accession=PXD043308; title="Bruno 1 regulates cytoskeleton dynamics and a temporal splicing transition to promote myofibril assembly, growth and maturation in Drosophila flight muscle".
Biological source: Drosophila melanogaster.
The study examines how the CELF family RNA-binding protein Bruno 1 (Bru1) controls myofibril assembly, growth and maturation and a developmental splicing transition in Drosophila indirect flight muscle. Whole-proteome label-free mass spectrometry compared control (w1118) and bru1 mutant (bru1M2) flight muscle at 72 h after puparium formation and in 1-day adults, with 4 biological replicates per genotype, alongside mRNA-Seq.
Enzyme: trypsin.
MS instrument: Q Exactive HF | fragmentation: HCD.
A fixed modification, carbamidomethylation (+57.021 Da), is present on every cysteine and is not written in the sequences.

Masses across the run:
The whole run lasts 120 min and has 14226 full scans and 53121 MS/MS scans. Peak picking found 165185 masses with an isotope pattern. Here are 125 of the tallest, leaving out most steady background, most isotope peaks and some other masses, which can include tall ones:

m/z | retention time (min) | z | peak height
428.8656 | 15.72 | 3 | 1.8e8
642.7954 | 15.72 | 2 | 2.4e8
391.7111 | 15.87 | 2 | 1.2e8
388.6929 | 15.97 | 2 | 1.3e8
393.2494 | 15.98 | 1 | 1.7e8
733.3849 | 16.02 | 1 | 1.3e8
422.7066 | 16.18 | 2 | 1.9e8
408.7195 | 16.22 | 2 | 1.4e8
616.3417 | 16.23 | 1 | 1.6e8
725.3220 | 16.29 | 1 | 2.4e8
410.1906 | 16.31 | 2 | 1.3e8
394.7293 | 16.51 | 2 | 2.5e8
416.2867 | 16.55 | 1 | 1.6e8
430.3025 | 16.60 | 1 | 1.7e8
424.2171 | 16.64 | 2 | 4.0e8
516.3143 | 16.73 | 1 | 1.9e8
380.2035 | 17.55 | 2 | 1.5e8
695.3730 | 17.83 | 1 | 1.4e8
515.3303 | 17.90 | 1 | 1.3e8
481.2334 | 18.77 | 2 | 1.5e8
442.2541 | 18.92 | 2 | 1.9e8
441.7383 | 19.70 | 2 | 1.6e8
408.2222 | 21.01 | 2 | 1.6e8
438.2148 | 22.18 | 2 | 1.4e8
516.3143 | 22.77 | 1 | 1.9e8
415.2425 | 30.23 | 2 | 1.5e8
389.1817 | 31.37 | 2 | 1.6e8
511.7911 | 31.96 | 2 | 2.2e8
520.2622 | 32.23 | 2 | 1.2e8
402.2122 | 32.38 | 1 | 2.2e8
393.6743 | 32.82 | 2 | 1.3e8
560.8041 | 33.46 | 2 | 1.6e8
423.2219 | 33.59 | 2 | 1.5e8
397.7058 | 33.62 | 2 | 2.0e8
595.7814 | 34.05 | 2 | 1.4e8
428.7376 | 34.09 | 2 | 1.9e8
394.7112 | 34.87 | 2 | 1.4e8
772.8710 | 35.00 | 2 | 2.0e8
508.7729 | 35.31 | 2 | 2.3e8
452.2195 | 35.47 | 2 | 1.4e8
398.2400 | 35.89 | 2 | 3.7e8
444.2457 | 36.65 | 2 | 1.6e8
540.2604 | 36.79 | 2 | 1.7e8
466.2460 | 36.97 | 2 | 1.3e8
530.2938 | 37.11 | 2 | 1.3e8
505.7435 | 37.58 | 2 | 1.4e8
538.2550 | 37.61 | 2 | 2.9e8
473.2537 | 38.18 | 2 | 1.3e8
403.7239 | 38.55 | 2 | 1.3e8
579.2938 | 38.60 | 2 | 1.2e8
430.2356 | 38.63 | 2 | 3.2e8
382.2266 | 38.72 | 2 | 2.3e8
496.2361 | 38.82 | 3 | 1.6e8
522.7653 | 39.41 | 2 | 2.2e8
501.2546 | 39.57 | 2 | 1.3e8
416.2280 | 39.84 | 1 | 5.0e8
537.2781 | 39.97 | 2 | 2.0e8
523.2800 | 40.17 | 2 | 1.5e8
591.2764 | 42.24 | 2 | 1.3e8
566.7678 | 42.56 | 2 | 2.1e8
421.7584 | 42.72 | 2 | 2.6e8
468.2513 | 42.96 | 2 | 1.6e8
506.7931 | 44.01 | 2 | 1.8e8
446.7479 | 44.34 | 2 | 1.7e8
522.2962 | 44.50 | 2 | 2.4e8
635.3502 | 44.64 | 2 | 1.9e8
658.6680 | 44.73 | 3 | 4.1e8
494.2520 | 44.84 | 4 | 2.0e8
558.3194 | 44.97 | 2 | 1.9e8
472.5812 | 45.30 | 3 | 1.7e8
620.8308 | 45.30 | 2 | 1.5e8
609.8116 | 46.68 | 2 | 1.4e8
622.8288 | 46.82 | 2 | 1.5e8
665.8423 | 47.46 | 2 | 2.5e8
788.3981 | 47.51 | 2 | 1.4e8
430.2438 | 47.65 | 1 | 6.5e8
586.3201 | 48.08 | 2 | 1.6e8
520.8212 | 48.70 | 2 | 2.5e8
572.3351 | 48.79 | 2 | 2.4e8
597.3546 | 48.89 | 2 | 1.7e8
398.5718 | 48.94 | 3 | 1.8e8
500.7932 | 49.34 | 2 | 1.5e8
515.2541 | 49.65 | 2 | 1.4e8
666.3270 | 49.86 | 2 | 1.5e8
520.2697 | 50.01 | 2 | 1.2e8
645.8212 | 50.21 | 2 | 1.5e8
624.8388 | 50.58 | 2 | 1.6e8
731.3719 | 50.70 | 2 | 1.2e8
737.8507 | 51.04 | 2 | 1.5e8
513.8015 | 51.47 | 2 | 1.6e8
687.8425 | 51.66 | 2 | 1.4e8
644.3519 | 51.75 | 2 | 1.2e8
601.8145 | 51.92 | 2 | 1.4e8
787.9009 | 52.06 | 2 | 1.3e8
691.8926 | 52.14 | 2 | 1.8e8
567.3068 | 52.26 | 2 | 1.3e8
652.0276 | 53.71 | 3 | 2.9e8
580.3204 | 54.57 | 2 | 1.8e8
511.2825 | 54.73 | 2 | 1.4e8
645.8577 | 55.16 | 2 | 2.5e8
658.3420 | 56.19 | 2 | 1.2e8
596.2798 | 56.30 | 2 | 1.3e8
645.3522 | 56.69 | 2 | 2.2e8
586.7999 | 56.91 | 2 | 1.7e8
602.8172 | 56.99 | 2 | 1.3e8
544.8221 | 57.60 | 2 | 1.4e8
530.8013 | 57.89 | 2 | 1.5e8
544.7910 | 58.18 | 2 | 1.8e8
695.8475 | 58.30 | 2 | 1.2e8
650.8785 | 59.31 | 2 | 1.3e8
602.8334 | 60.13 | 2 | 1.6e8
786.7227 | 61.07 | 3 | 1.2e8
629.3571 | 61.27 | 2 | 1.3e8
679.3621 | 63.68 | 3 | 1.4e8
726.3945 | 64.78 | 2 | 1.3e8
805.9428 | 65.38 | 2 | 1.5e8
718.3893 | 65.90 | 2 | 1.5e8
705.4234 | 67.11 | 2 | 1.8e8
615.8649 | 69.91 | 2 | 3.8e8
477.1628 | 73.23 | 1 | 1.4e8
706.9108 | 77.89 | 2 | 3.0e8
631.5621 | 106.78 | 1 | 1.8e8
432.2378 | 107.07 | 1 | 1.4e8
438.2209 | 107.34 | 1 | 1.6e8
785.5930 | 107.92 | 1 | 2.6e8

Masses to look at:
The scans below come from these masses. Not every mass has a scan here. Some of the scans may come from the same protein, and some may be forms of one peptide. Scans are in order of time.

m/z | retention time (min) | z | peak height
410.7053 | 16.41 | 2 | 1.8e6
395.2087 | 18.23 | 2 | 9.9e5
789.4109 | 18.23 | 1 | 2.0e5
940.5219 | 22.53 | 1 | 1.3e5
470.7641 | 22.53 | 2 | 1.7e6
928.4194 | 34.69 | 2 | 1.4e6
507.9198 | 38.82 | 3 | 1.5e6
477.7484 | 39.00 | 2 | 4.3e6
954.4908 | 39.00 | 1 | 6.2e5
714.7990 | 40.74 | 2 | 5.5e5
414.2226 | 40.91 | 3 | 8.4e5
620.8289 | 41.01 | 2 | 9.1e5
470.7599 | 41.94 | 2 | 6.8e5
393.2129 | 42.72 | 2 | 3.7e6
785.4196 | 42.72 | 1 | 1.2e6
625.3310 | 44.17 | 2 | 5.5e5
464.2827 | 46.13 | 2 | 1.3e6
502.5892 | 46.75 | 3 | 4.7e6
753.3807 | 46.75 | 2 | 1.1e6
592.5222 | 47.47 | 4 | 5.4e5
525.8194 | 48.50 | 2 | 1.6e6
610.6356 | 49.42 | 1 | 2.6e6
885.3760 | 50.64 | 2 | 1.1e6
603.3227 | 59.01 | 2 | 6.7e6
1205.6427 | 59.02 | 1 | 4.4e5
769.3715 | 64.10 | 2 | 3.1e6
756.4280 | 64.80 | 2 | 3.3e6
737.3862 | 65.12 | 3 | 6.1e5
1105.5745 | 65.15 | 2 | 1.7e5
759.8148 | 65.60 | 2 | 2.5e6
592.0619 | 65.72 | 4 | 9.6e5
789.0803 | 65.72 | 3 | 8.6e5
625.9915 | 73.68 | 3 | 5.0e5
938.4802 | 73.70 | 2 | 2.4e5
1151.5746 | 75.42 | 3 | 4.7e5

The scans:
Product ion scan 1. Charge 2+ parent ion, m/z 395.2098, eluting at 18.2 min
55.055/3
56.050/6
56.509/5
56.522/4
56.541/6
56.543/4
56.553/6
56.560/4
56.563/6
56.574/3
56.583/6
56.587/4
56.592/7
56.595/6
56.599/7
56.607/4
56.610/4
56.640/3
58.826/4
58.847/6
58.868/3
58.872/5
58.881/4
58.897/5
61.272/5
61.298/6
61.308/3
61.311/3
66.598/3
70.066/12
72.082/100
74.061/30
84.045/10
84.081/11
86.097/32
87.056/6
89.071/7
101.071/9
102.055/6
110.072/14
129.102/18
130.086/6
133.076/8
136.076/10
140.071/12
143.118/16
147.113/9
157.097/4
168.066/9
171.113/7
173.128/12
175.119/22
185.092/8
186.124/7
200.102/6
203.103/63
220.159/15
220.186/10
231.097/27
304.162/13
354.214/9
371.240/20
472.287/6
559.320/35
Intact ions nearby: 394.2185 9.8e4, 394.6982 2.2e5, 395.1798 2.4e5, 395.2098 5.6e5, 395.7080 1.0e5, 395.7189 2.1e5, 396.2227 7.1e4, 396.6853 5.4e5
Assigned peaks: immonium V (72.08); a_2 (203.10); y_5 (559.32); a_1 (74.06); b_2 (231.10); y_1 (175.12); y_3 (371.24); immonium P (70.07); immonium E-H2O (84.05); y_3-NH3 (354.21); immonium E (102.06); y_4 (472.29)
Best match: TESTPVR 95%
Source protein: Bent, isoform I (bt, L0MN91)

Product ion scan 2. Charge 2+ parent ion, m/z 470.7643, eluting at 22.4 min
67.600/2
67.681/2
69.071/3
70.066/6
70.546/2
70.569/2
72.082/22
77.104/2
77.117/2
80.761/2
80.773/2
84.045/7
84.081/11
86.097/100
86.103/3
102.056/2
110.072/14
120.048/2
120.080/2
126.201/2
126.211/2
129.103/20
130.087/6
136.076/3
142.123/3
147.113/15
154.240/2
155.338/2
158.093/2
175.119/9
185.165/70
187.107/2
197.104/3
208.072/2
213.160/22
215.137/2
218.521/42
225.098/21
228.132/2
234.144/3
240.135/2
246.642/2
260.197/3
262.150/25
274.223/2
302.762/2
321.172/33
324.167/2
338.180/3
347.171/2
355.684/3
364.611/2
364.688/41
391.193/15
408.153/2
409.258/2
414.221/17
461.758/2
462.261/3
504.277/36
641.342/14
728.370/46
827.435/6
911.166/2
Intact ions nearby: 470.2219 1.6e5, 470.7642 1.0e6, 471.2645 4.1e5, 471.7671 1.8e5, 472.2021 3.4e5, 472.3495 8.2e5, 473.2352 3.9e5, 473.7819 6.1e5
Assigned peaks: immonium L/I (86.10); a_2 (185.17); y_6 (728.37); y_6++ (364.69); y_4 (504.28); y_5++ (321.17); y_2 (262.15); immonium V (72.08); b_2 (213.16); internal SH (225.10); y_7++ (414.22); y_3 (391.19); immonium H (110.07); y_5 (641.34); y_1 (175.12); immonium E-H2O (84.05); y_7 (827.44); internal SHL (338.18); y_6-H2O++ (355.68); internal SH-CO (197.10); internal VS (187.11); internal VSH (324.17); y_1-NH3 (158.09); immonium E (102.06); precursor-H2O++ (461.76)
Best match: IVSHLESR 99%
Source protein: Bent, isoform I (bt, L0MN91)

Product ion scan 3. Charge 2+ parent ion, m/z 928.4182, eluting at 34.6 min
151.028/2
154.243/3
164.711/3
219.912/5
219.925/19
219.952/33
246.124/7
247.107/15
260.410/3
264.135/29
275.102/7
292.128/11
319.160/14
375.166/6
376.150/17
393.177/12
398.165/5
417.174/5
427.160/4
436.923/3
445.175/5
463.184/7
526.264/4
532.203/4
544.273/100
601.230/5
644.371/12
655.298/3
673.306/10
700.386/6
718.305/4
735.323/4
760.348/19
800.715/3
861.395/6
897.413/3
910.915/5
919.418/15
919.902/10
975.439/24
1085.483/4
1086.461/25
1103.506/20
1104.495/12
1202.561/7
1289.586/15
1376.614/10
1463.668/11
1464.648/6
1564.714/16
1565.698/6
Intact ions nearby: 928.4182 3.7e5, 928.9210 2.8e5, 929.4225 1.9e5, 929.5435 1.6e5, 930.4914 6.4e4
Assigned peaks: y_5 (544.27); a_2 (264.14); y_10-NH3 (1086.46); y_9 (975.44); y_10 (1103.51); y_7 (760.35); b_3-NH3 (376.15); y_15 (1564.71); precursor-H2O++ (919.42); y_12 (1289.59); y_3 (319.16); b_3 (393.18); y_14 (1463.67); b_2 (292.13); precursor-NH3++ (919.90); y_6 (673.31); y_13 (1376.61); b_4-NH3 (463.18); b_2-NH3 (275.10); y_11 (1202.56); y_8 (861.40); b_3-H2O (375.17); internal PQGD (398.17); y_10-H2O (1085.48); y_5-H2O (526.26); b_7-H2O (735.32); y_6-H2O (655.30)
Best match: QYTSSSVQNTSEPQGDK 99%
Source protein: Bent, isoform I (bt, L0MN91)

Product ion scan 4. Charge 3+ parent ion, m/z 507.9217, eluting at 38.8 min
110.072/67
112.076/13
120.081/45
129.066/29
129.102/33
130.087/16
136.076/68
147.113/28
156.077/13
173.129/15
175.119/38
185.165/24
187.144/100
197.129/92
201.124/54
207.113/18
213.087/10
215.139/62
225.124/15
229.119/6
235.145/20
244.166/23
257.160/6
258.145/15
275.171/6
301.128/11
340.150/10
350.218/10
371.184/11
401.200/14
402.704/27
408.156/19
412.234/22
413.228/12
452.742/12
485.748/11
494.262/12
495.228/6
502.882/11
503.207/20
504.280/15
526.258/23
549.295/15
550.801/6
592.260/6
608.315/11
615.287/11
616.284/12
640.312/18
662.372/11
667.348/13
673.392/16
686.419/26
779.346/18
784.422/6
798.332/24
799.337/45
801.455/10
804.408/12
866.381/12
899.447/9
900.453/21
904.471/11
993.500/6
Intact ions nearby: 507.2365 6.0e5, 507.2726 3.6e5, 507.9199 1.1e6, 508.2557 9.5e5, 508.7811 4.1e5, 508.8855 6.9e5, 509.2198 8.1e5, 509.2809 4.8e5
Assigned peaks: immonium H (110.07); a_2 (215.14); y_1-H2O (129.10); y_1 (147.11); y_8++ (526.26); y_3 (412.23); y_10++ (640.31); y_1-NH3 (130.09); b_2-H2O (225.12); y_4 (549.30); y_2-NH3 (258.15); y_7++ (452.74); y_8-CH4SO++ (494.26); y_5 (662.37); b_10-H2O++ (615.29); y_7 (904.47); y_10-CH4SO++ (608.32); b_3-H2O (340.15); y_2-H2O (257.16); y_2 (275.17)
Best match: EIDIM(ox)NQLHHQK 99%
Source protein: Bent, isoform I (bt, L0MN91)

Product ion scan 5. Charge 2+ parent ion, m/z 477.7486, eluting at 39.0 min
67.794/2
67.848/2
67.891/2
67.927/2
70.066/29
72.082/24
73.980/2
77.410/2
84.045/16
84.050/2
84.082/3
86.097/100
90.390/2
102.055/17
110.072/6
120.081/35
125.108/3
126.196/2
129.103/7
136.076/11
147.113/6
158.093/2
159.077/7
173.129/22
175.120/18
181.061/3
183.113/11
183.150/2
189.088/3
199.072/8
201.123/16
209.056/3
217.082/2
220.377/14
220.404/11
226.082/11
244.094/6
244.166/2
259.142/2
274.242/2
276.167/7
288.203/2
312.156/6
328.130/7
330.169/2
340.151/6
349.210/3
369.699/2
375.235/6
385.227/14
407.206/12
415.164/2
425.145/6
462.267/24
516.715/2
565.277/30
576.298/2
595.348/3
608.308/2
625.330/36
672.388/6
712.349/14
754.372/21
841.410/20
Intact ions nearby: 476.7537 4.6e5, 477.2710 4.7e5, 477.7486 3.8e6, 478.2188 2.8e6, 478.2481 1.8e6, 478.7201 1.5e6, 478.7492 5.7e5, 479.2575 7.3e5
Assigned peaks: immonium L/I (86.10); y_5 (625.33); y_4 (462.27); a_2 (173.13); y_6 (754.37); y_7 (841.41); y_1 (175.12); immonium E (102.06); b_2 (201.12); immonium E-H2O (84.05); immonium Y (136.08); b_2-H2O (183.11); internal SE-H2O (199.07); y_3 (375.24); b_3-H2O (312.16); internal SE-CO (189.09); internal SE (217.08); y_1-NH3 (158.09); b_3 (330.17); y_5-NH3 (608.31); y_2 (288.20)
Best match: LSEYSSLR 99%
Source protein: Bent, isoform I (bt, L0MN91)

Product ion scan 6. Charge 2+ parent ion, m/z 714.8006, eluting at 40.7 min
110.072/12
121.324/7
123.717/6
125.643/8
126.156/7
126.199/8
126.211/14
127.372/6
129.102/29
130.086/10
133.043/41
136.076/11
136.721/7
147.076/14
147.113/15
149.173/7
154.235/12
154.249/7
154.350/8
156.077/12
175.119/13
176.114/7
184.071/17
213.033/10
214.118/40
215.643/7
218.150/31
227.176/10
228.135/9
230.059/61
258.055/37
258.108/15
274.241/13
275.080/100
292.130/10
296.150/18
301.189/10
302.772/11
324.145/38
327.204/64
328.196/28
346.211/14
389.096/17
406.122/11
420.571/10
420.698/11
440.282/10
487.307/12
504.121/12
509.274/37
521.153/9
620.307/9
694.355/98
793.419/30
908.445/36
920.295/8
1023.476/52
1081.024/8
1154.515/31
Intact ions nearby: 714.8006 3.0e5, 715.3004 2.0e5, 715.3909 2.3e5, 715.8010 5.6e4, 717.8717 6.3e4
Assigned peaks: b_2 (275.08); y_6 (694.36); y_9 (1023.48); a_1 (133.04); y_4 (509.27); b_2-NH3 (258.06); y_8 (908.45); y_2 (218.15); y_10 (1154.52); y_7 (793.42); y_1-H2O (129.10); y_3-H2O (328.20); b_3-NH3 (389.10); y_1 (147.11); y_3 (346.21); b_4-NH3 (504.12); b_3 (406.12); immonium Y (136.08); internal QY (292.13); y_1-NH3 (130.09); y_5-NH3 (620.31); b_4 (521.15)
Best match: CNMDDVGQYQAK 99%
Source protein: Bent, isoform I (bt, L0MN91)

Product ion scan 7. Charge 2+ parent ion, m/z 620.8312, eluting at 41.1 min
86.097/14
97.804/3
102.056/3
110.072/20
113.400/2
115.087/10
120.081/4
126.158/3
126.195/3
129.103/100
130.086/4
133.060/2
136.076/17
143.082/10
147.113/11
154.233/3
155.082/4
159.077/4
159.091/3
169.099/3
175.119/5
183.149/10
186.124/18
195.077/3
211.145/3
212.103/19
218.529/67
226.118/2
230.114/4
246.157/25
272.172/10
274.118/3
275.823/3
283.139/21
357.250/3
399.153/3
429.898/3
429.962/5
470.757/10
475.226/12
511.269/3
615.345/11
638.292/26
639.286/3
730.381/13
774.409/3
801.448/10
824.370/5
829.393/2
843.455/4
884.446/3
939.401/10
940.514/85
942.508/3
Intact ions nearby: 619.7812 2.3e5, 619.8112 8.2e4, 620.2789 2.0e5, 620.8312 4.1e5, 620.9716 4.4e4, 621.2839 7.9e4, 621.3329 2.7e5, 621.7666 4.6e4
Assigned peaks: y_8 (940.51); b_3-H2O (283.14); immonium L/I (86.10); y_6 (730.38); y_5 (615.35); y_2 (272.17); y_8++ (470.76); y_1 (175.12); y_7 (843.46); immonium E (102.06)
Best match: DGKPIDETLPR 99%
Source protein: Bent, isoform I (bt, L0MN91)
Looks chimeric with: AASANWYGGDAR [z=2] - b_2 (143.08); b_3 (230.11); y_2 (246.16); y_5 (475.23); y_6 (638.29); y_7 (824.37)

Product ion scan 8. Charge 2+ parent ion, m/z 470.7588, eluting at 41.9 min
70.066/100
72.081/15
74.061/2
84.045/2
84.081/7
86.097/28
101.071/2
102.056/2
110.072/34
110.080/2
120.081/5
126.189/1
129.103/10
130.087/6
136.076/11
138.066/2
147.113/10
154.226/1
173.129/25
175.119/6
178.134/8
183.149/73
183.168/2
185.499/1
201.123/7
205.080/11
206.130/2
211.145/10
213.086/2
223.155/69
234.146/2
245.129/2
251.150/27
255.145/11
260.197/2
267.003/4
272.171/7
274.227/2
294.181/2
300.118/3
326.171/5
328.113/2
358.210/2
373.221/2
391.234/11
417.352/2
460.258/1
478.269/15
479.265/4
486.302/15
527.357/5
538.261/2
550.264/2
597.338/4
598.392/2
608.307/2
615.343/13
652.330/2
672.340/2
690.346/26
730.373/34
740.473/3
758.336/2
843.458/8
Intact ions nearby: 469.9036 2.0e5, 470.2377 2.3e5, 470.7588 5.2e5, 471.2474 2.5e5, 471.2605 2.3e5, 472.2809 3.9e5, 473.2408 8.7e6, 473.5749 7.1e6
Compared with scan 7, the neutral mass is about 300.14 Da lighter. Recurring here: scan 7's y_1, y_2, y_5, y_6 and y_7.
Assigned peaks: immonium P (70.07); a_2 (183.15); y_6 (730.37); immonium L/I (86.10); y_4 (486.30); y_5 (615.34); y_2-NH3 (255.15); b_2 (211.15); y_7 (843.46); y_2 (272.17); y_1 (175.12); b_3 (326.17); y_5-H2O (597.34); immonium E-H2O (84.05); immonium E (102.06); immonium T (74.06)
Best match: PIDETLPR 99%
Source protein: Bent, isoform I (bt, L0MN91)

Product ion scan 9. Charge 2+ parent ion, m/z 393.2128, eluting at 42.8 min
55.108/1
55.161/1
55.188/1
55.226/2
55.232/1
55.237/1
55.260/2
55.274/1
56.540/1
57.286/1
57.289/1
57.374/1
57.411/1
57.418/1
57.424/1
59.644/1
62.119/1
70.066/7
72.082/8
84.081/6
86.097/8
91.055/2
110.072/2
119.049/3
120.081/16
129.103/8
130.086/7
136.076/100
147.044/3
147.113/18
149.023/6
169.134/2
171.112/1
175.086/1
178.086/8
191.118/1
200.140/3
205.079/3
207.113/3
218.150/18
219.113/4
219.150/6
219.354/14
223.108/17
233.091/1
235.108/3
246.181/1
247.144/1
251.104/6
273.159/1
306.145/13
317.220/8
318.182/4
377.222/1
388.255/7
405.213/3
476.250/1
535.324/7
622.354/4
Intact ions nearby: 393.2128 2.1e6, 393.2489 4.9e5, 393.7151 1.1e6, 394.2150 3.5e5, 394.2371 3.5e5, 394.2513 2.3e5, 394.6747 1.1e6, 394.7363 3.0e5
Assigned peaks: immonium Y (136.08); y_1 (147.11); y_2 (218.15); a_2 (223.11); immonium F (120.08); internal SFA (306.15); y_3 (317.22); y_1-H2O (129.10); immonium V (72.08); y_4 (388.26); y_1-NH3 (130.09); y_5 (535.32); b_2 (251.10); immonium K-NH3 (84.08); internal FA (219.11); internal FAV (318.18); y_6 (622.35); y_2-H2O (200.14); internal SFAV (405.21); internal SF-CO (207.11); internal SF (235.11); internal AV (171.11); internal FA-CO (191.12); b_2-H2O (233.09)
Best match: YSFAVAK 99%
Source protein: Bent, isoform I (bt, L0MN91)

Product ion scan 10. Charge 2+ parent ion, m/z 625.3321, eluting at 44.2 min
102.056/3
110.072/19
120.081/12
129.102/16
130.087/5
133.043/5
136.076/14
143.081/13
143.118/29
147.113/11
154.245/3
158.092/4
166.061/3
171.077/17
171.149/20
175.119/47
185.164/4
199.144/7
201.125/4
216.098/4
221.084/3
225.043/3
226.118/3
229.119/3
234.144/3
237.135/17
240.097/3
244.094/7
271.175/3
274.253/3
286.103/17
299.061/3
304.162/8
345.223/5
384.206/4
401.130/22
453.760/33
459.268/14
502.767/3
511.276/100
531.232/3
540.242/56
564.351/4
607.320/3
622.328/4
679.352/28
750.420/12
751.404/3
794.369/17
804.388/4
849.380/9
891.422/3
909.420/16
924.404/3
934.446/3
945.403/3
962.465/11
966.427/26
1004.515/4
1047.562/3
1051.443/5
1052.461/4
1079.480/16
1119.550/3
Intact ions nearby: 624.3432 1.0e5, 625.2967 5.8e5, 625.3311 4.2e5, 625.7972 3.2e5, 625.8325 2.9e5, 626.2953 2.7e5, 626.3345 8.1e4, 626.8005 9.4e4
Assigned peaks: y_8++ (511.28); b_5-NH3 (540.24); y_1 (175.12); y_7++ (453.76); immonium Y (136.08); y_6 (750.42); b_8 (962.47); b_7 (849.38); y_1-NH3 (158.09); a_2 (201.13); y_4 (564.35); y_8-NH3 (1004.52); y_9-NH3 (1119.55); y_8-NH3++ (502.77); b_2 (229.12); immonium E (102.06); y_2-NH3 (271.18)
Best match: LDDRGEYIIR 99%
Source protein: Bent, isoform I (bt, L0MN91)

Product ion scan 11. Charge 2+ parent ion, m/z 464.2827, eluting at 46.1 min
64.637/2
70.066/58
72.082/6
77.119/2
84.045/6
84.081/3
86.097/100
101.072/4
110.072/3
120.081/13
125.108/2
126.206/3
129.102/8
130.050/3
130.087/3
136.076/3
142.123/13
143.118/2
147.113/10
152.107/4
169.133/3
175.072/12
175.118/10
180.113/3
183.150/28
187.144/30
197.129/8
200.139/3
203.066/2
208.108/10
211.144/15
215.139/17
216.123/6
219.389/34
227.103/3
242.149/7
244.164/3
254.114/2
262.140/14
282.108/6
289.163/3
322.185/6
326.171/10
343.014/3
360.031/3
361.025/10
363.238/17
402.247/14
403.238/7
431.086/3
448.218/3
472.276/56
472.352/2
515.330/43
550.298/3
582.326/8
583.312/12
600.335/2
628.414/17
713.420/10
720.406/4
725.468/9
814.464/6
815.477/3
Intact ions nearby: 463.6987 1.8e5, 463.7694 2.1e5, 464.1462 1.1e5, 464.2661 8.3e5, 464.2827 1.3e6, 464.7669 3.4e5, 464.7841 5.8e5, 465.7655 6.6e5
Assigned peaks: immonium L/I (86.10); immonium P (70.07); y_4 (472.28); a_2 (187.14); internal PL-CO (183.15); b_2 (215.14); internal PL (211.14); y_2 (262.14); y_5-NH3 (583.31); internal PLD (326.17); y_1 (147.11); y_6 (713.42); y_1-H2O (129.10); y_5-H2O (582.33); b_2-H2O (197.13); internal IQ (242.15); y_7 (814.46); immonium Q-NH3 (84.05); immonium Q (101.07); immonium K-NH3 (84.08); y_1-NH3 (130.09); y_5 (600.34)
Best match: LTIQPLDK 90%
Source protein: Bent, isoform I (bt, L0MN91)
Looks chimeric with: DSPLLINR [z=2] - y_1 (175.12); b_2 (203.07); y_2 (289.16); y_3 (402.25); y_4 (515.33); y_5 (628.41); y_6 (725.47)

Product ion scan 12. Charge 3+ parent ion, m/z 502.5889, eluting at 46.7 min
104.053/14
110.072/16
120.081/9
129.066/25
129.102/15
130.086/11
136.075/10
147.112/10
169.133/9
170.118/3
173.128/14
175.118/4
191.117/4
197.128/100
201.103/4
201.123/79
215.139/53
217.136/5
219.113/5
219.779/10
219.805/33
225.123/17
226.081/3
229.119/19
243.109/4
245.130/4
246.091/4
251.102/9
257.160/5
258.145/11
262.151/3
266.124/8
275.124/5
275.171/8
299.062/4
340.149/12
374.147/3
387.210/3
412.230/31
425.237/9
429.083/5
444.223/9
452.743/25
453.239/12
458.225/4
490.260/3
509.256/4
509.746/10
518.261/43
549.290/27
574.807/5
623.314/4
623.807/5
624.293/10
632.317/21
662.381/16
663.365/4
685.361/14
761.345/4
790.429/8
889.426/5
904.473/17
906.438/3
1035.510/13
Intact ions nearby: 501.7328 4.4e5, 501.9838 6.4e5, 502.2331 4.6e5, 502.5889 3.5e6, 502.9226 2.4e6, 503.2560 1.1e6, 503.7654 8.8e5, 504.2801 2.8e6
Against scan 4, this peptide measures about 16.00 Da lighter. Recurring here: that scan's y_1, y_2, y_3, y_4, y_5, y_7 and y_7++. Shifted by that mass, divided by the ion's charge: that scan's y_8++ to 518.26, y_10++ to 632.32.
Assigned peaks: internal ID-CO (201.12); a_2 (215.14); y_8++ (518.26); y_3 (412.23); y_4 (549.29); y_7++ (452.74); y_10++ (632.32); internal ID (229.12); y_7 (904.47); b_2-H2O (225.12); y_5 (662.38); immonium H (110.07); y_1-H2O (129.10); immonium M (104.05); y_8 (1035.51); b_4-H2O (453.24); b_3-H2O (340.15); y_1-NH3 (130.09); y_2-NH3 (258.15); y_8-NH3++ (509.75); y_1 (147.11); y_7-NH3++ (444.22); internal HQ (266.12); y_2 (275.17); y_6 (790.43); internal HH (275.12); y_10-NH3++ (623.81); y_2-H2O (257.16); internal IM-CO (217.14); y_9++ (574.81); internal NQ (243.11); internal IM (245.13); internal MN (246.09); y_10-H2O++ (623.31); y_6-NH3++ (387.21); internal MNQ (374.15)
Best match: EIDIMNQLHHQK 99%
Source protein: Bent, isoform I (bt, L0MN91)

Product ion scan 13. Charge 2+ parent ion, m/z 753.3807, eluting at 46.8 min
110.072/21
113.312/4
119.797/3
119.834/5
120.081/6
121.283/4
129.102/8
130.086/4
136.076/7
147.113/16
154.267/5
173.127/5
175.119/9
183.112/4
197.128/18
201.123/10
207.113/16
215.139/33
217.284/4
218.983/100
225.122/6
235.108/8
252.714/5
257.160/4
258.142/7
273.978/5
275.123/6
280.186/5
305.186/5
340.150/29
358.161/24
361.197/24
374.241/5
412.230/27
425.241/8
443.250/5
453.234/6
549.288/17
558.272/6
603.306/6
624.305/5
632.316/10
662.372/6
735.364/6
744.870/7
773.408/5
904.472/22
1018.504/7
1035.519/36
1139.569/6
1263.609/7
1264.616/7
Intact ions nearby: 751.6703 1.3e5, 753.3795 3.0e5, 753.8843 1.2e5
The same neutral mass as scan 12, at another charge and at about the same time. Recurring here: scan 12's y_1, y_3, y_4, y_5, y_7, y_8 and y_10++.
Assigned peaks: y_8 (1035.52); a_2 (215.14); b_3-H2O (340.15); y_3 (412.23); b_3 (358.16); y_7 (904.47); immonium H (110.07); y_4 (549.29); y_1 (147.11); y_10++ (632.32); y_1-H2O (129.10); y_2-NH3 (258.14); precursor-NH3++ (744.87); internal HH (275.12); y_5 (662.37); b_2-H2O (225.12); b_4-H2O (453.23); y_6-NH3 (773.41); y_1-NH3 (130.09); y_2-H2O (257.16)
Best match: EIDIMNQLHHQK 99%
Source protein: Bent, isoform I (bt, L0MN91)

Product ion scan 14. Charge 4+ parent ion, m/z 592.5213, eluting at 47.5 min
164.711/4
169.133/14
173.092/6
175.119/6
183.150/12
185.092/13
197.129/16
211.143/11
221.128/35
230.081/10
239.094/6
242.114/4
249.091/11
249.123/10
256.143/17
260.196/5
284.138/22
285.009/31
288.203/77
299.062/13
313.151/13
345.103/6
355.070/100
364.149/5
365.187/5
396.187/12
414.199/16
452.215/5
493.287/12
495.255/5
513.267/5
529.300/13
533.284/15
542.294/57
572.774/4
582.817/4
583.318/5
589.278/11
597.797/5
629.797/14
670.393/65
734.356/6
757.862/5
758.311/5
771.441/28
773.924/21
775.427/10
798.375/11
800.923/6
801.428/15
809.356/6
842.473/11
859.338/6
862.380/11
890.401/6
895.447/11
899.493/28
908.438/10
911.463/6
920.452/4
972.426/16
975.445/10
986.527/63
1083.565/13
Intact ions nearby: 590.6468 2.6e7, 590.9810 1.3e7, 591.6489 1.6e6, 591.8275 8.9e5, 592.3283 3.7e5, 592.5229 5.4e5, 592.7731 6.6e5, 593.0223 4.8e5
Assigned peaks: b_8 (972.43); y_11++ (629.80); b_2-CH4SO (185.09); y_8-CH4SO (798.38); b_2 (249.09); y_8 (862.38); y_5 (589.28); y_9 (975.45); y_9-CH4SO (911.46); b_7 (859.34); y_3 (365.19); y_4 (452.22); y_11-CH4SO++ (597.80)
Best match: M(ox)TAHECLLHPWLTGDHSAM(ox)K 90%
Source protein: Bent, isoform I (bt, L0MN91)

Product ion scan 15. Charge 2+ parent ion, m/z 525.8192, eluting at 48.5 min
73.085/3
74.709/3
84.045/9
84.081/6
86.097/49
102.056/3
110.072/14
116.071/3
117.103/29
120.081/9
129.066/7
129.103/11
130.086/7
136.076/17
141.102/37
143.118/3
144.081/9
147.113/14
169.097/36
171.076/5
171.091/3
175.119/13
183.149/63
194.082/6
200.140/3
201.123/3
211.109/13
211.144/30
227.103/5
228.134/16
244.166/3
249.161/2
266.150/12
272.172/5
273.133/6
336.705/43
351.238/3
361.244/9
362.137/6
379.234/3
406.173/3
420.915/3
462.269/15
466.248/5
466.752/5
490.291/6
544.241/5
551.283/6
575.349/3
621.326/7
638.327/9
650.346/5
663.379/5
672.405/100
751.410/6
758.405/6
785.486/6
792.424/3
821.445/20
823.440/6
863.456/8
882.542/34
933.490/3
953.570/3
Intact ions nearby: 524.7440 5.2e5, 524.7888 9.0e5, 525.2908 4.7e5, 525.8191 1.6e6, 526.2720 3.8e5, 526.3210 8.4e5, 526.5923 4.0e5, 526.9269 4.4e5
Assigned peaks: y_6 (672.41); internal PL-CO (183.15); immonium L/I (86.10); y_6++ (336.71); a_2 (141.10); b_2 (169.10); y_8 (882.54); internal PL (211.14); y_4 (462.27); y_1 (175.12); b_3 (266.15); y_7 (785.49); y_5 (575.35); b_4 (379.23); internal VT (201.12); a_4 (351.24); y_9 (953.57)
Best match: PAPLPIVTSR 99%
Source protein: Bent, isoform I (bt, L0MN91)

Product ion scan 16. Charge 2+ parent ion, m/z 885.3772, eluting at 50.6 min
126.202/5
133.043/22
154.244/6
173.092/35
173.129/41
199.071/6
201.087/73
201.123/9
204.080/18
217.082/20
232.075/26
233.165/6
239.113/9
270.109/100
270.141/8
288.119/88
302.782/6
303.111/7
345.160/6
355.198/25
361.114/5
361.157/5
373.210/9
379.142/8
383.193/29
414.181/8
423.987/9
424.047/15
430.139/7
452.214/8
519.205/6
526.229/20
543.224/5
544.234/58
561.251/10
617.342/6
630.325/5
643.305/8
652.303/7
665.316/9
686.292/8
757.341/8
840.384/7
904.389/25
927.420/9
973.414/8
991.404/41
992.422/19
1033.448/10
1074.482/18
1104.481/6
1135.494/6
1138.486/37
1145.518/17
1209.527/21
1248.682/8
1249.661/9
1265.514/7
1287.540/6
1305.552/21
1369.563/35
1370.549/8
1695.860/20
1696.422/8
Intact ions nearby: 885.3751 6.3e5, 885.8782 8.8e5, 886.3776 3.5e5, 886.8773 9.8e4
Assigned peaks: b_3-H2O (270.11); b_3 (288.12); b_2 (201.09); y_5 (544.23); y_9 (991.40); internal SI-CO (173.13); y_10 (1138.49); y_12 (1369.56); a_2 (173.09); b_4-H2O (383.19); internal CA (232.08); y_8 (904.39); immonium C(cam) (133.04); y_11 (1209.53); y_12-CH4SO (1305.55); y_5-H2O (526.23); y_2-H2O (217.08); internal CA-CO (204.08); y_10-CH4SO (1074.48); y_11-CH4SO (1145.52); y_9-CH4SO (927.42); internal SI (201.12); internal HT (239.11); y_7 (757.34); y_9-H2O (973.41); y_6 (643.31); internal CAF (379.14); y_8-CH4SO (840.38); internal ICA (345.16); internal SIC (361.16); b_5-H2O (543.22)
Best match: AESICAFSM(ox)NVHTAES 99%
Source protein: Bent, isoform I (bt, L0MN91)

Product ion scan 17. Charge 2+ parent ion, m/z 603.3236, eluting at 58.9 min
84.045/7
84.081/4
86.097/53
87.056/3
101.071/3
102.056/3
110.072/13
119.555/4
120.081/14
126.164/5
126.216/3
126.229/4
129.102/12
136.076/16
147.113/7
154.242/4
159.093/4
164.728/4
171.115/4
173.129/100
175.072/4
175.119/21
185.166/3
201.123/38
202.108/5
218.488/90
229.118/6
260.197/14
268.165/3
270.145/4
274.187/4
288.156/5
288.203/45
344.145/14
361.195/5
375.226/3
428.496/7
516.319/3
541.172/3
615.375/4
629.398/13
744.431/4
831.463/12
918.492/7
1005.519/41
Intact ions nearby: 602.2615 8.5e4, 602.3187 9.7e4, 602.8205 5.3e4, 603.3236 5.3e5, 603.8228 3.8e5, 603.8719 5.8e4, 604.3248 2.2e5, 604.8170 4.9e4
Assigned peaks: a_2 (173.13); immonium L/I (86.10); y_2 (288.20); y_9 (1005.52); b_2 (201.12); y_1 (175.12); y_5 (629.40); y_7 (831.46); y_8 (918.49); internal DI (229.12); b_3 (288.16); y_6 (744.43); internal SS (175.07); b_3-H2O (270.15); y_4 (516.32)
Best match: SLSSSDILDLR 99%
Source protein: Bent, isoform I (bt, L0MN91)

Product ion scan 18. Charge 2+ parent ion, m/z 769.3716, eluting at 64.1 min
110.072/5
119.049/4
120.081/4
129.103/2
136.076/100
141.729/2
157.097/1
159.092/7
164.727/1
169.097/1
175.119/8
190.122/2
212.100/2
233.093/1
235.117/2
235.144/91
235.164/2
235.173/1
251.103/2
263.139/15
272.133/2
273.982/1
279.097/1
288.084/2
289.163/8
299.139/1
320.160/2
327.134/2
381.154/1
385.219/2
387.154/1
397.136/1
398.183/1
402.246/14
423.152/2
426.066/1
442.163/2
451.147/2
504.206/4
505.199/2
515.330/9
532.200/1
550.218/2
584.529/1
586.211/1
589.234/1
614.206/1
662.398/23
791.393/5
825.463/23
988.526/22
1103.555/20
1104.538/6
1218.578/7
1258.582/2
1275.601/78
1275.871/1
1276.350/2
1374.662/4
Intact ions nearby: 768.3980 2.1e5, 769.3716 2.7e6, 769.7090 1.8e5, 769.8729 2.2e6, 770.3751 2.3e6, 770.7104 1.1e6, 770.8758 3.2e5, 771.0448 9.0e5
Assigned peaks: immonium Y (136.08); a_2 (235.14); y_10 (1275.60); y_6 (825.46); y_5 (662.40); y_7 (988.53); y_8 (1103.56); b_2 (263.14); y_3 (402.25); y_4 (515.33); y_2 (289.16); y_1 (175.12); y_9 (1218.58); immonium F (120.08); y_11 (1374.66); y_2-NH3 (272.13); internal DYY (442.16); y_10-NH3 (1258.58); b_5 (550.22); internal GDD (288.08); internal GDDY (451.15); internal YY (327.13); y_3-NH3 (385.22); b_3 (320.16); internal DY-CO (251.10); internal VG-CO (129.10); internal DY (279.10); internal YY-CO (299.14); internal VGDD (387.15); internal VG (157.10); b_5-H2O (532.20)
Best match: YVGDDYYFIINR 99%
Source protein: Bent, isoform I (bt, L0MN91)

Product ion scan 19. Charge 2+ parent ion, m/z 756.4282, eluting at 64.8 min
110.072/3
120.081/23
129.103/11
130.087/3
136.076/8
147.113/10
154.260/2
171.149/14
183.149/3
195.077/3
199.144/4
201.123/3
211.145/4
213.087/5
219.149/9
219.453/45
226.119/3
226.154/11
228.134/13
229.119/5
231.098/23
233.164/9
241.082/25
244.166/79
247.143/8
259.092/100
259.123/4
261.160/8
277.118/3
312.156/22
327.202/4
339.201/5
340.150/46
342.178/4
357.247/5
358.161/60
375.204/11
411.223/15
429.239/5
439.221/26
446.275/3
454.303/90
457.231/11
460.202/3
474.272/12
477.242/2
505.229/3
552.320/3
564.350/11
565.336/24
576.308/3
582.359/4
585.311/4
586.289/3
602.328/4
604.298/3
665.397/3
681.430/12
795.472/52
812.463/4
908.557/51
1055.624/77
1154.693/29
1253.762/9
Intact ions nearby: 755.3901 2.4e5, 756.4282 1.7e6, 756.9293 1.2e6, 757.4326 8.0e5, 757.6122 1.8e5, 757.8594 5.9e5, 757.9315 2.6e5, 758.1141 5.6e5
Assigned peaks: b_2 (259.09); y_4 (454.30); y_2 (244.17); y_9 (1055.62); b_3 (358.16); y_7 (795.47); y_8 (908.56); b_3-H2O (340.15); y_10 (1154.69); b_4-H2O (439.22); b_2-H2O (241.08); y_5-NH3 (565.34); a_2 (231.10); immonium F (120.08); internal VV-CO (171.15); internal LN (228.13); y_6 (681.43); internal VFLN (474.27); b_4 (457.23); y_2-H2O (226.15); internal FLN (375.20); y_1-H2O (129.10); y_1 (147.11); internal FL-CO (233.16); y_11 (1253.76); internal VF-CO (219.15); internal FL (261.16); internal VF (247.14); internal EV (229.12); y_3 (357.25); internal QPL (339.20); internal NVQ (342.18); internal VV (199.14); y_5 (582.36); internal LNV (327.20); internal PL (211.15); y_1-NH3 (130.09); b_5-H2O (586.29); b_5 (604.30); internal EV-CO (201.12); internal PL-CO (183.15); internal QP (226.12)
Best match: EEVVFLNVQPLPK 99%
Source protein: Bent, isoform I (bt, L0MN91)

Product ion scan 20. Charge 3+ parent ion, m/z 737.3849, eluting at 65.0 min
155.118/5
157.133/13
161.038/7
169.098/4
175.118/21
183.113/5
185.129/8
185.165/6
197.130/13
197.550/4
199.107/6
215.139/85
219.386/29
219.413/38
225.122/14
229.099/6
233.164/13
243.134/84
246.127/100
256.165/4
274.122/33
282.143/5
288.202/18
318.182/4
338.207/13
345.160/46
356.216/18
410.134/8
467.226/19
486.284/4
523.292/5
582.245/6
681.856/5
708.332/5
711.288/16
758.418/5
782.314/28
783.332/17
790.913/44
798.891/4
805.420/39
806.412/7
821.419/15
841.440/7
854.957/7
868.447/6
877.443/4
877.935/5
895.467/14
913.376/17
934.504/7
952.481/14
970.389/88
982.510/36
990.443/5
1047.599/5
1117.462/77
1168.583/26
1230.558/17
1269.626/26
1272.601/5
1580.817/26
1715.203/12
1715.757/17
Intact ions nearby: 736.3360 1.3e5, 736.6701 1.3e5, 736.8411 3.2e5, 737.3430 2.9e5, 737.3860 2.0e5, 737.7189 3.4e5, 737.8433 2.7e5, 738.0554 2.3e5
Assigned peaks: a_2 (246.13); b_3 (345.16); y_13++ (790.91); y_8 (982.51); b_2 (274.12); y_10 (1269.63); y_9 (1168.58); y_13 (1580.82); y_1 (175.12); y_2 (288.20); y_7 (895.47); y_14++ (841.44); y_15-NH3++ (868.45); y_6 (758.42); internal AIA (256.17)
Best match: CIAIATPTLTWSHNNIELR 99%
Source protein: Bent, isoform I (bt, L0MN91)
Looks chimeric with: ELLFGMAEDYER [z=2] - b_2 (243.13); b_3 (356.22); y_3 (467.23); y_7 (913.38); y_8 (970.39); y_9 (1117.46)

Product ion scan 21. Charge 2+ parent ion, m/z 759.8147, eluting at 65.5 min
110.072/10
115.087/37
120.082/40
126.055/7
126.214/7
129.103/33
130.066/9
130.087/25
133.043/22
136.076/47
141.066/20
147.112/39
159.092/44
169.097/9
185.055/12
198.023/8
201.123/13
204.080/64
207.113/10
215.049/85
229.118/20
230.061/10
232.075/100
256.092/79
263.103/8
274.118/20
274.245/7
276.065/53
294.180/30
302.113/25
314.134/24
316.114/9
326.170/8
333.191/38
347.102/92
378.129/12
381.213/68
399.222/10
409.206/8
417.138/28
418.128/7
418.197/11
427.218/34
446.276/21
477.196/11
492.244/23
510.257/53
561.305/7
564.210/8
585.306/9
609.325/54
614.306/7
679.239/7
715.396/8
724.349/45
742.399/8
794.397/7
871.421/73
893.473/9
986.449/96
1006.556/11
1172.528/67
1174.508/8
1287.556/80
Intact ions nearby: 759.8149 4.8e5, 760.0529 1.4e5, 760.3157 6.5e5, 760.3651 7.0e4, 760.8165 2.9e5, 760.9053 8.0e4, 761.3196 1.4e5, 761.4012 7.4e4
Assigned peaks: b_2 (232.08); y_8 (986.45); b_3 (347.10); y_10 (1287.56); y_7 (871.42); y_3 (381.21); y_9 (1172.53); a_2 (204.08); y_5 (609.33); y_4 (510.26); internal CD (276.07); y_6 (724.35); immonium W (159.09); immonium F (120.08); y_1 (147.11); y_1-H2O (129.10); y_2 (294.18); internal DWD (417.14); y_1-NH3 (130.09); internal DW (302.11); y_4-H2O (492.24); immonium C(cam) (133.04); internal DW-CO (274.12); internal VE (229.12); internal VE-CO (201.12); internal DFD (378.13); internal DFDV (477.20); internal DWDF (564.21); internal DF (263.10)
Best match: ACDWDFDVESFK 99%
Source protein: Bent, isoform I (bt, L0MN91)

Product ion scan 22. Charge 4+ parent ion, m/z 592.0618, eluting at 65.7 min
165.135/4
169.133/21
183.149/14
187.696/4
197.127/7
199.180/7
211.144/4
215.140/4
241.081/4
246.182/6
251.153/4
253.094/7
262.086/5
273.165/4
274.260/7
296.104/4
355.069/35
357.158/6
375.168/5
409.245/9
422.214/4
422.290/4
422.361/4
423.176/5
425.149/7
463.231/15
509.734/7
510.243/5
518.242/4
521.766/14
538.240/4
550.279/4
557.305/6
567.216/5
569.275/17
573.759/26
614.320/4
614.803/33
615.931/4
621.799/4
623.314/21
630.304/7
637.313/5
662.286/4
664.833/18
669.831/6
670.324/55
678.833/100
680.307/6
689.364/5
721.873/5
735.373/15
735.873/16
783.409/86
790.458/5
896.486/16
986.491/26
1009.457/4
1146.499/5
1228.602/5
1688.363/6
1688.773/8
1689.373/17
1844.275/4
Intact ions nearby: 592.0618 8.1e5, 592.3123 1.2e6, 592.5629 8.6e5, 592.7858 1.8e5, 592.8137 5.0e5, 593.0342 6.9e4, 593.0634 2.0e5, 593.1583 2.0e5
Assigned peaks: b_12++ (678.83); y_6 (783.41); y_5 (670.32); b_11++ (614.80); y_4 (569.28); b_13++ 13C (735.87); y_7 (896.49); b_13++ (735.37); b_4 (463.23); a_2 (183.15); b_9++ (521.77); y_3 (409.25); internal LT-H2O (197.13); internal TCY (425.15); internal HD (253.09); b_12-H2O++ (669.83); y_2 (246.18); internal LTC-H2O (357.16); b_11 (1228.60); internal LTC (375.17); internal TC (262.09); b_10++ (550.28); b_2 (211.14); internal LT (215.14)
Best match: PLHDLTIHDGEQLILTCYVK 99%
Source protein: Bent, isoform I (bt, L0MN91)

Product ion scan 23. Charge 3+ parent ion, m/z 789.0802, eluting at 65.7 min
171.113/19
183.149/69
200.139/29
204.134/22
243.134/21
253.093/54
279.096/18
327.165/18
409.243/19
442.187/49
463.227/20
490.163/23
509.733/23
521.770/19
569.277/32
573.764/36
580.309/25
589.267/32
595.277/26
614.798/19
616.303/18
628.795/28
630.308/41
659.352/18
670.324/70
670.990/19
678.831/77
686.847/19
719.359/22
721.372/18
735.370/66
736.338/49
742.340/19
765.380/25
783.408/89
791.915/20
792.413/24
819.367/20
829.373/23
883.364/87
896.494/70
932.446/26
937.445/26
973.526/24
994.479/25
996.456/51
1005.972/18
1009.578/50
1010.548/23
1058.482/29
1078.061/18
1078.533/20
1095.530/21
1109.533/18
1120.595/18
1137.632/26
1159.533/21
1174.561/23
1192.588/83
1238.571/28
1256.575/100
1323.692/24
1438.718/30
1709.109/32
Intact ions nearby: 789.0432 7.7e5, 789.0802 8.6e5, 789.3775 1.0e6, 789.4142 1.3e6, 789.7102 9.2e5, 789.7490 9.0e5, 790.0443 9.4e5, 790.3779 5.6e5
Same neutral mass as scan 22, in a different charge state and at about the same time. Recurring here: scan 22's b_11++, b_12++, b_13++, y_3, y_4, y_5, y_6 and y_7.
Assigned peaks: y_6 (783.41); b_12++ (678.83); y_7 (896.49); y_5 (670.32); a_2 (183.15); b_13++ (735.37); y_8 (1009.58); y_4 (569.28); y_12 (1438.72); y_9 (1137.63); y_11 (1323.69); b_14++ 13C (792.41); b_4 (463.23); b_14++ (791.92); b_11++ (614.80); y_3 (409.24); b_9++ (521.77); y_18++ (1078.06); y_9-NH3 (1120.60); b_6-H2O (659.35)
Best match: PLHDLTIHDGEQLILTCYVK 99%
Source protein: Bent, isoform I (bt, L0MN91)

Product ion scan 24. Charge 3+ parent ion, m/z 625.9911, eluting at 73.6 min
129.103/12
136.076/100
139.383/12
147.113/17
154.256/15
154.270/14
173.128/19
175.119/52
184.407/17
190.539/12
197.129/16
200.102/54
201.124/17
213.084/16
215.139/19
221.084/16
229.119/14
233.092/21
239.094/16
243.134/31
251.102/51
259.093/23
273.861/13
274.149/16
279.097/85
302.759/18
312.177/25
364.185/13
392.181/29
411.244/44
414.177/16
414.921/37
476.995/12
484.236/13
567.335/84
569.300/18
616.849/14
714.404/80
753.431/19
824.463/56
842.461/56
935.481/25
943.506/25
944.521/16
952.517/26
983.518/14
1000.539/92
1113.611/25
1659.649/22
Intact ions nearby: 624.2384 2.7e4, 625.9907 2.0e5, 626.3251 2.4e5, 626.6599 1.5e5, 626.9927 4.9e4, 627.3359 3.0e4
Assigned peaks: immonium Y (136.08); y_10 (1000.54); b_2 (279.10); y_5 (567.34); y_6 (714.40); y_8 (842.46); y_1 (175.12); a_2 (251.10); y_3 (411.24); internal LE (243.13); b_3 (392.18); y_11 (1113.61); y_2 (312.18); y_9 (943.51); internal EE (259.09); internal LE-CO (215.14); internal DI-CO (201.12); internal DI (229.12); a_3 (364.19)
Best match: YDILEEIGTGAFGVVHR 99%
Source protein: Bent, isoform I (bt, L0MN91)

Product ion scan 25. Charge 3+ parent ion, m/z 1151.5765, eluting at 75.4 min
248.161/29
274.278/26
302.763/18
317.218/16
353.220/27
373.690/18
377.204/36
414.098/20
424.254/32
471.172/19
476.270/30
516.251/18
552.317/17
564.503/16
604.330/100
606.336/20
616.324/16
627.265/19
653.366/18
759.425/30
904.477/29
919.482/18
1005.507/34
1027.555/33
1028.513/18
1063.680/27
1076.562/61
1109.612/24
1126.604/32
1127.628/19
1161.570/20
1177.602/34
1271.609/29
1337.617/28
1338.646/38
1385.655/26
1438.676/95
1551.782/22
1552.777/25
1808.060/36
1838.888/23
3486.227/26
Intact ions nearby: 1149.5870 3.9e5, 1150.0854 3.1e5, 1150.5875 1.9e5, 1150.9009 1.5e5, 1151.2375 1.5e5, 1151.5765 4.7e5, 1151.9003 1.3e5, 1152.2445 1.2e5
Assigned peaks: y_6 (604.33); y_14 (1438.68); y_11 (1076.56); y_3 (377.20); y_10 (1005.51); y_12 (1177.60); b_10 (1027.56); b_11 (1126.60); y_4 (476.27); y_9 (904.48); y_2 (248.16); y_13 (1337.62); y_15 13C (1552.78); y_15 (1551.78); internal PEDE (471.17); internal PEDEGV (627.27); b_7-H2O (653.37); b_6-H2O (552.32)
Best match: NGIATLTINEVFPEDEGVITCTATNSVGAVETK isolated at M+2 90%
Source protein: Bent, isoform I (bt, L0MN91)

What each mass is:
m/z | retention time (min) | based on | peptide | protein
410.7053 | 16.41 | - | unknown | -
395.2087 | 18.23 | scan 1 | TESTPVR | Bent, isoform I (L0MN91)
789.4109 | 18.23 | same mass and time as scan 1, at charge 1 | TESTPVR | Bent, isoform I (L0MN91)
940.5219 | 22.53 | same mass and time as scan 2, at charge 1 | IVSHLESR | Bent, isoform I (L0MN91)
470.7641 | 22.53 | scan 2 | IVSHLESR | Bent, isoform I (L0MN91)
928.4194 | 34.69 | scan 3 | QYTSSSVQNTSEPQGDK | Bent, isoform I (L0MN91)
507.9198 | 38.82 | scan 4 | EIDIM(ox)NQLHHQK | Bent, isoform I (L0MN91)
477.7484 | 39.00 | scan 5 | LSEYSSLR | Bent, isoform I (L0MN91)
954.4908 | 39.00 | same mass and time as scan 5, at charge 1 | LSEYSSLR | Bent, isoform I (L0MN91)
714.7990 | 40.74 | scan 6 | CNMDDVGQYQAK | Bent, isoform I (L0MN91)
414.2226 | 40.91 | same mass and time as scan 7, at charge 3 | DGKPIDETLPR | Bent, isoform I (L0MN91)
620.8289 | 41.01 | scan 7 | DGKPIDETLPR | Bent, isoform I (L0MN91)
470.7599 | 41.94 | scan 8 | PIDETLPR | Bent, isoform I (L0MN91)
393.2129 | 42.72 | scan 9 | YSFAVAK | Bent, isoform I (L0MN91)
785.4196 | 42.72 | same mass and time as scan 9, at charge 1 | YSFAVAK | Bent, isoform I (L0MN91)
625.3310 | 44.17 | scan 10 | LDDRGEYIIR | Bent, isoform I (L0MN91)
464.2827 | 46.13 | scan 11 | LTIQPLDK | Bent, isoform I (L0MN91)
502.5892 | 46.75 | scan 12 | EIDIMNQLHHQK | Bent, isoform I (L0MN91)
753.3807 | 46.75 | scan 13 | EIDIMNQLHHQK | Bent, isoform I (L0MN91)
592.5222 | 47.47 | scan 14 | M(ox)TAHECLLHPWLTGDHSAM(ox)K | Bent, isoform I (L0MN91)
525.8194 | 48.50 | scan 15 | PAPLPIVTSR | Bent, isoform I (L0MN91)
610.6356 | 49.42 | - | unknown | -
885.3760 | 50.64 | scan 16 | AESICAFSM(ox)NVHTAES | Bent, isoform I (L0MN91)
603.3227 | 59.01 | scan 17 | SLSSSDILDLR | Bent, isoform I (L0MN91)
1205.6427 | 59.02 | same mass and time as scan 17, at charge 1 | SLSSSDILDLR | Bent, isoform I (L0MN91)
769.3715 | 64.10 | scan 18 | YVGDDYYFIINR | Bent, isoform I (L0MN91)
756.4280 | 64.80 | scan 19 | EEVVFLNVQPLPK | Bent, isoform I (L0MN91)
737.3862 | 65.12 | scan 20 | CIAIATPTLTWSHNNIELR | Bent, isoform I (L0MN91)
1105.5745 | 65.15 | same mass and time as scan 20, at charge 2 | CIAIATPTLTWSHNNIELR | Bent, isoform I (L0MN91)
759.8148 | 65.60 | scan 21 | ACDWDFDVESFK | Bent, isoform I (L0MN91)
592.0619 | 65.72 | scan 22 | PLHDLTIHDGEQLILTCYVK | Bent, isoform I (L0MN91)
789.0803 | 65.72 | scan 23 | PLHDLTIHDGEQLILTCYVK | Bent, isoform I (L0MN91)
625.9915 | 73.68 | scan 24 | YDILEEIGTGAFGVVHR | Bent, isoform I (L0MN91)
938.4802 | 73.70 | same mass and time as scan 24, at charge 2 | YDILEEIGTGAFGVVHR | Bent, isoform I (L0MN91)
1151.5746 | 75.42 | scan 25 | NGIATLTINEVFPEDEGVITCTATNSVGAVETK isolated at M+2 | Bent, isoform I (L0MN91)

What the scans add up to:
- Scans 1, 2, 3, 4, 5, 6, 7, 8, 9, 10, 11, 12, 13, 14, 15, 16, 17, 18, 19, 20, 21, 22, 23, 24 and 25: 22 peptides of Bent, isoform I (bt, L0MN91). These scans cover residues 7922-7938, 7967-7978, 8133-8144, 8166-8185, 8217-8224, 8268-8286, 8295-8306, 8309-8318, 8327-8339, 8346-8352, 8489-8515, 8570-8589, 8604-8614, 8617-8649, 8652-8659, 8675-8682, 8807-8817, 8827-8845 and 8851-8866 of its 8866 residues.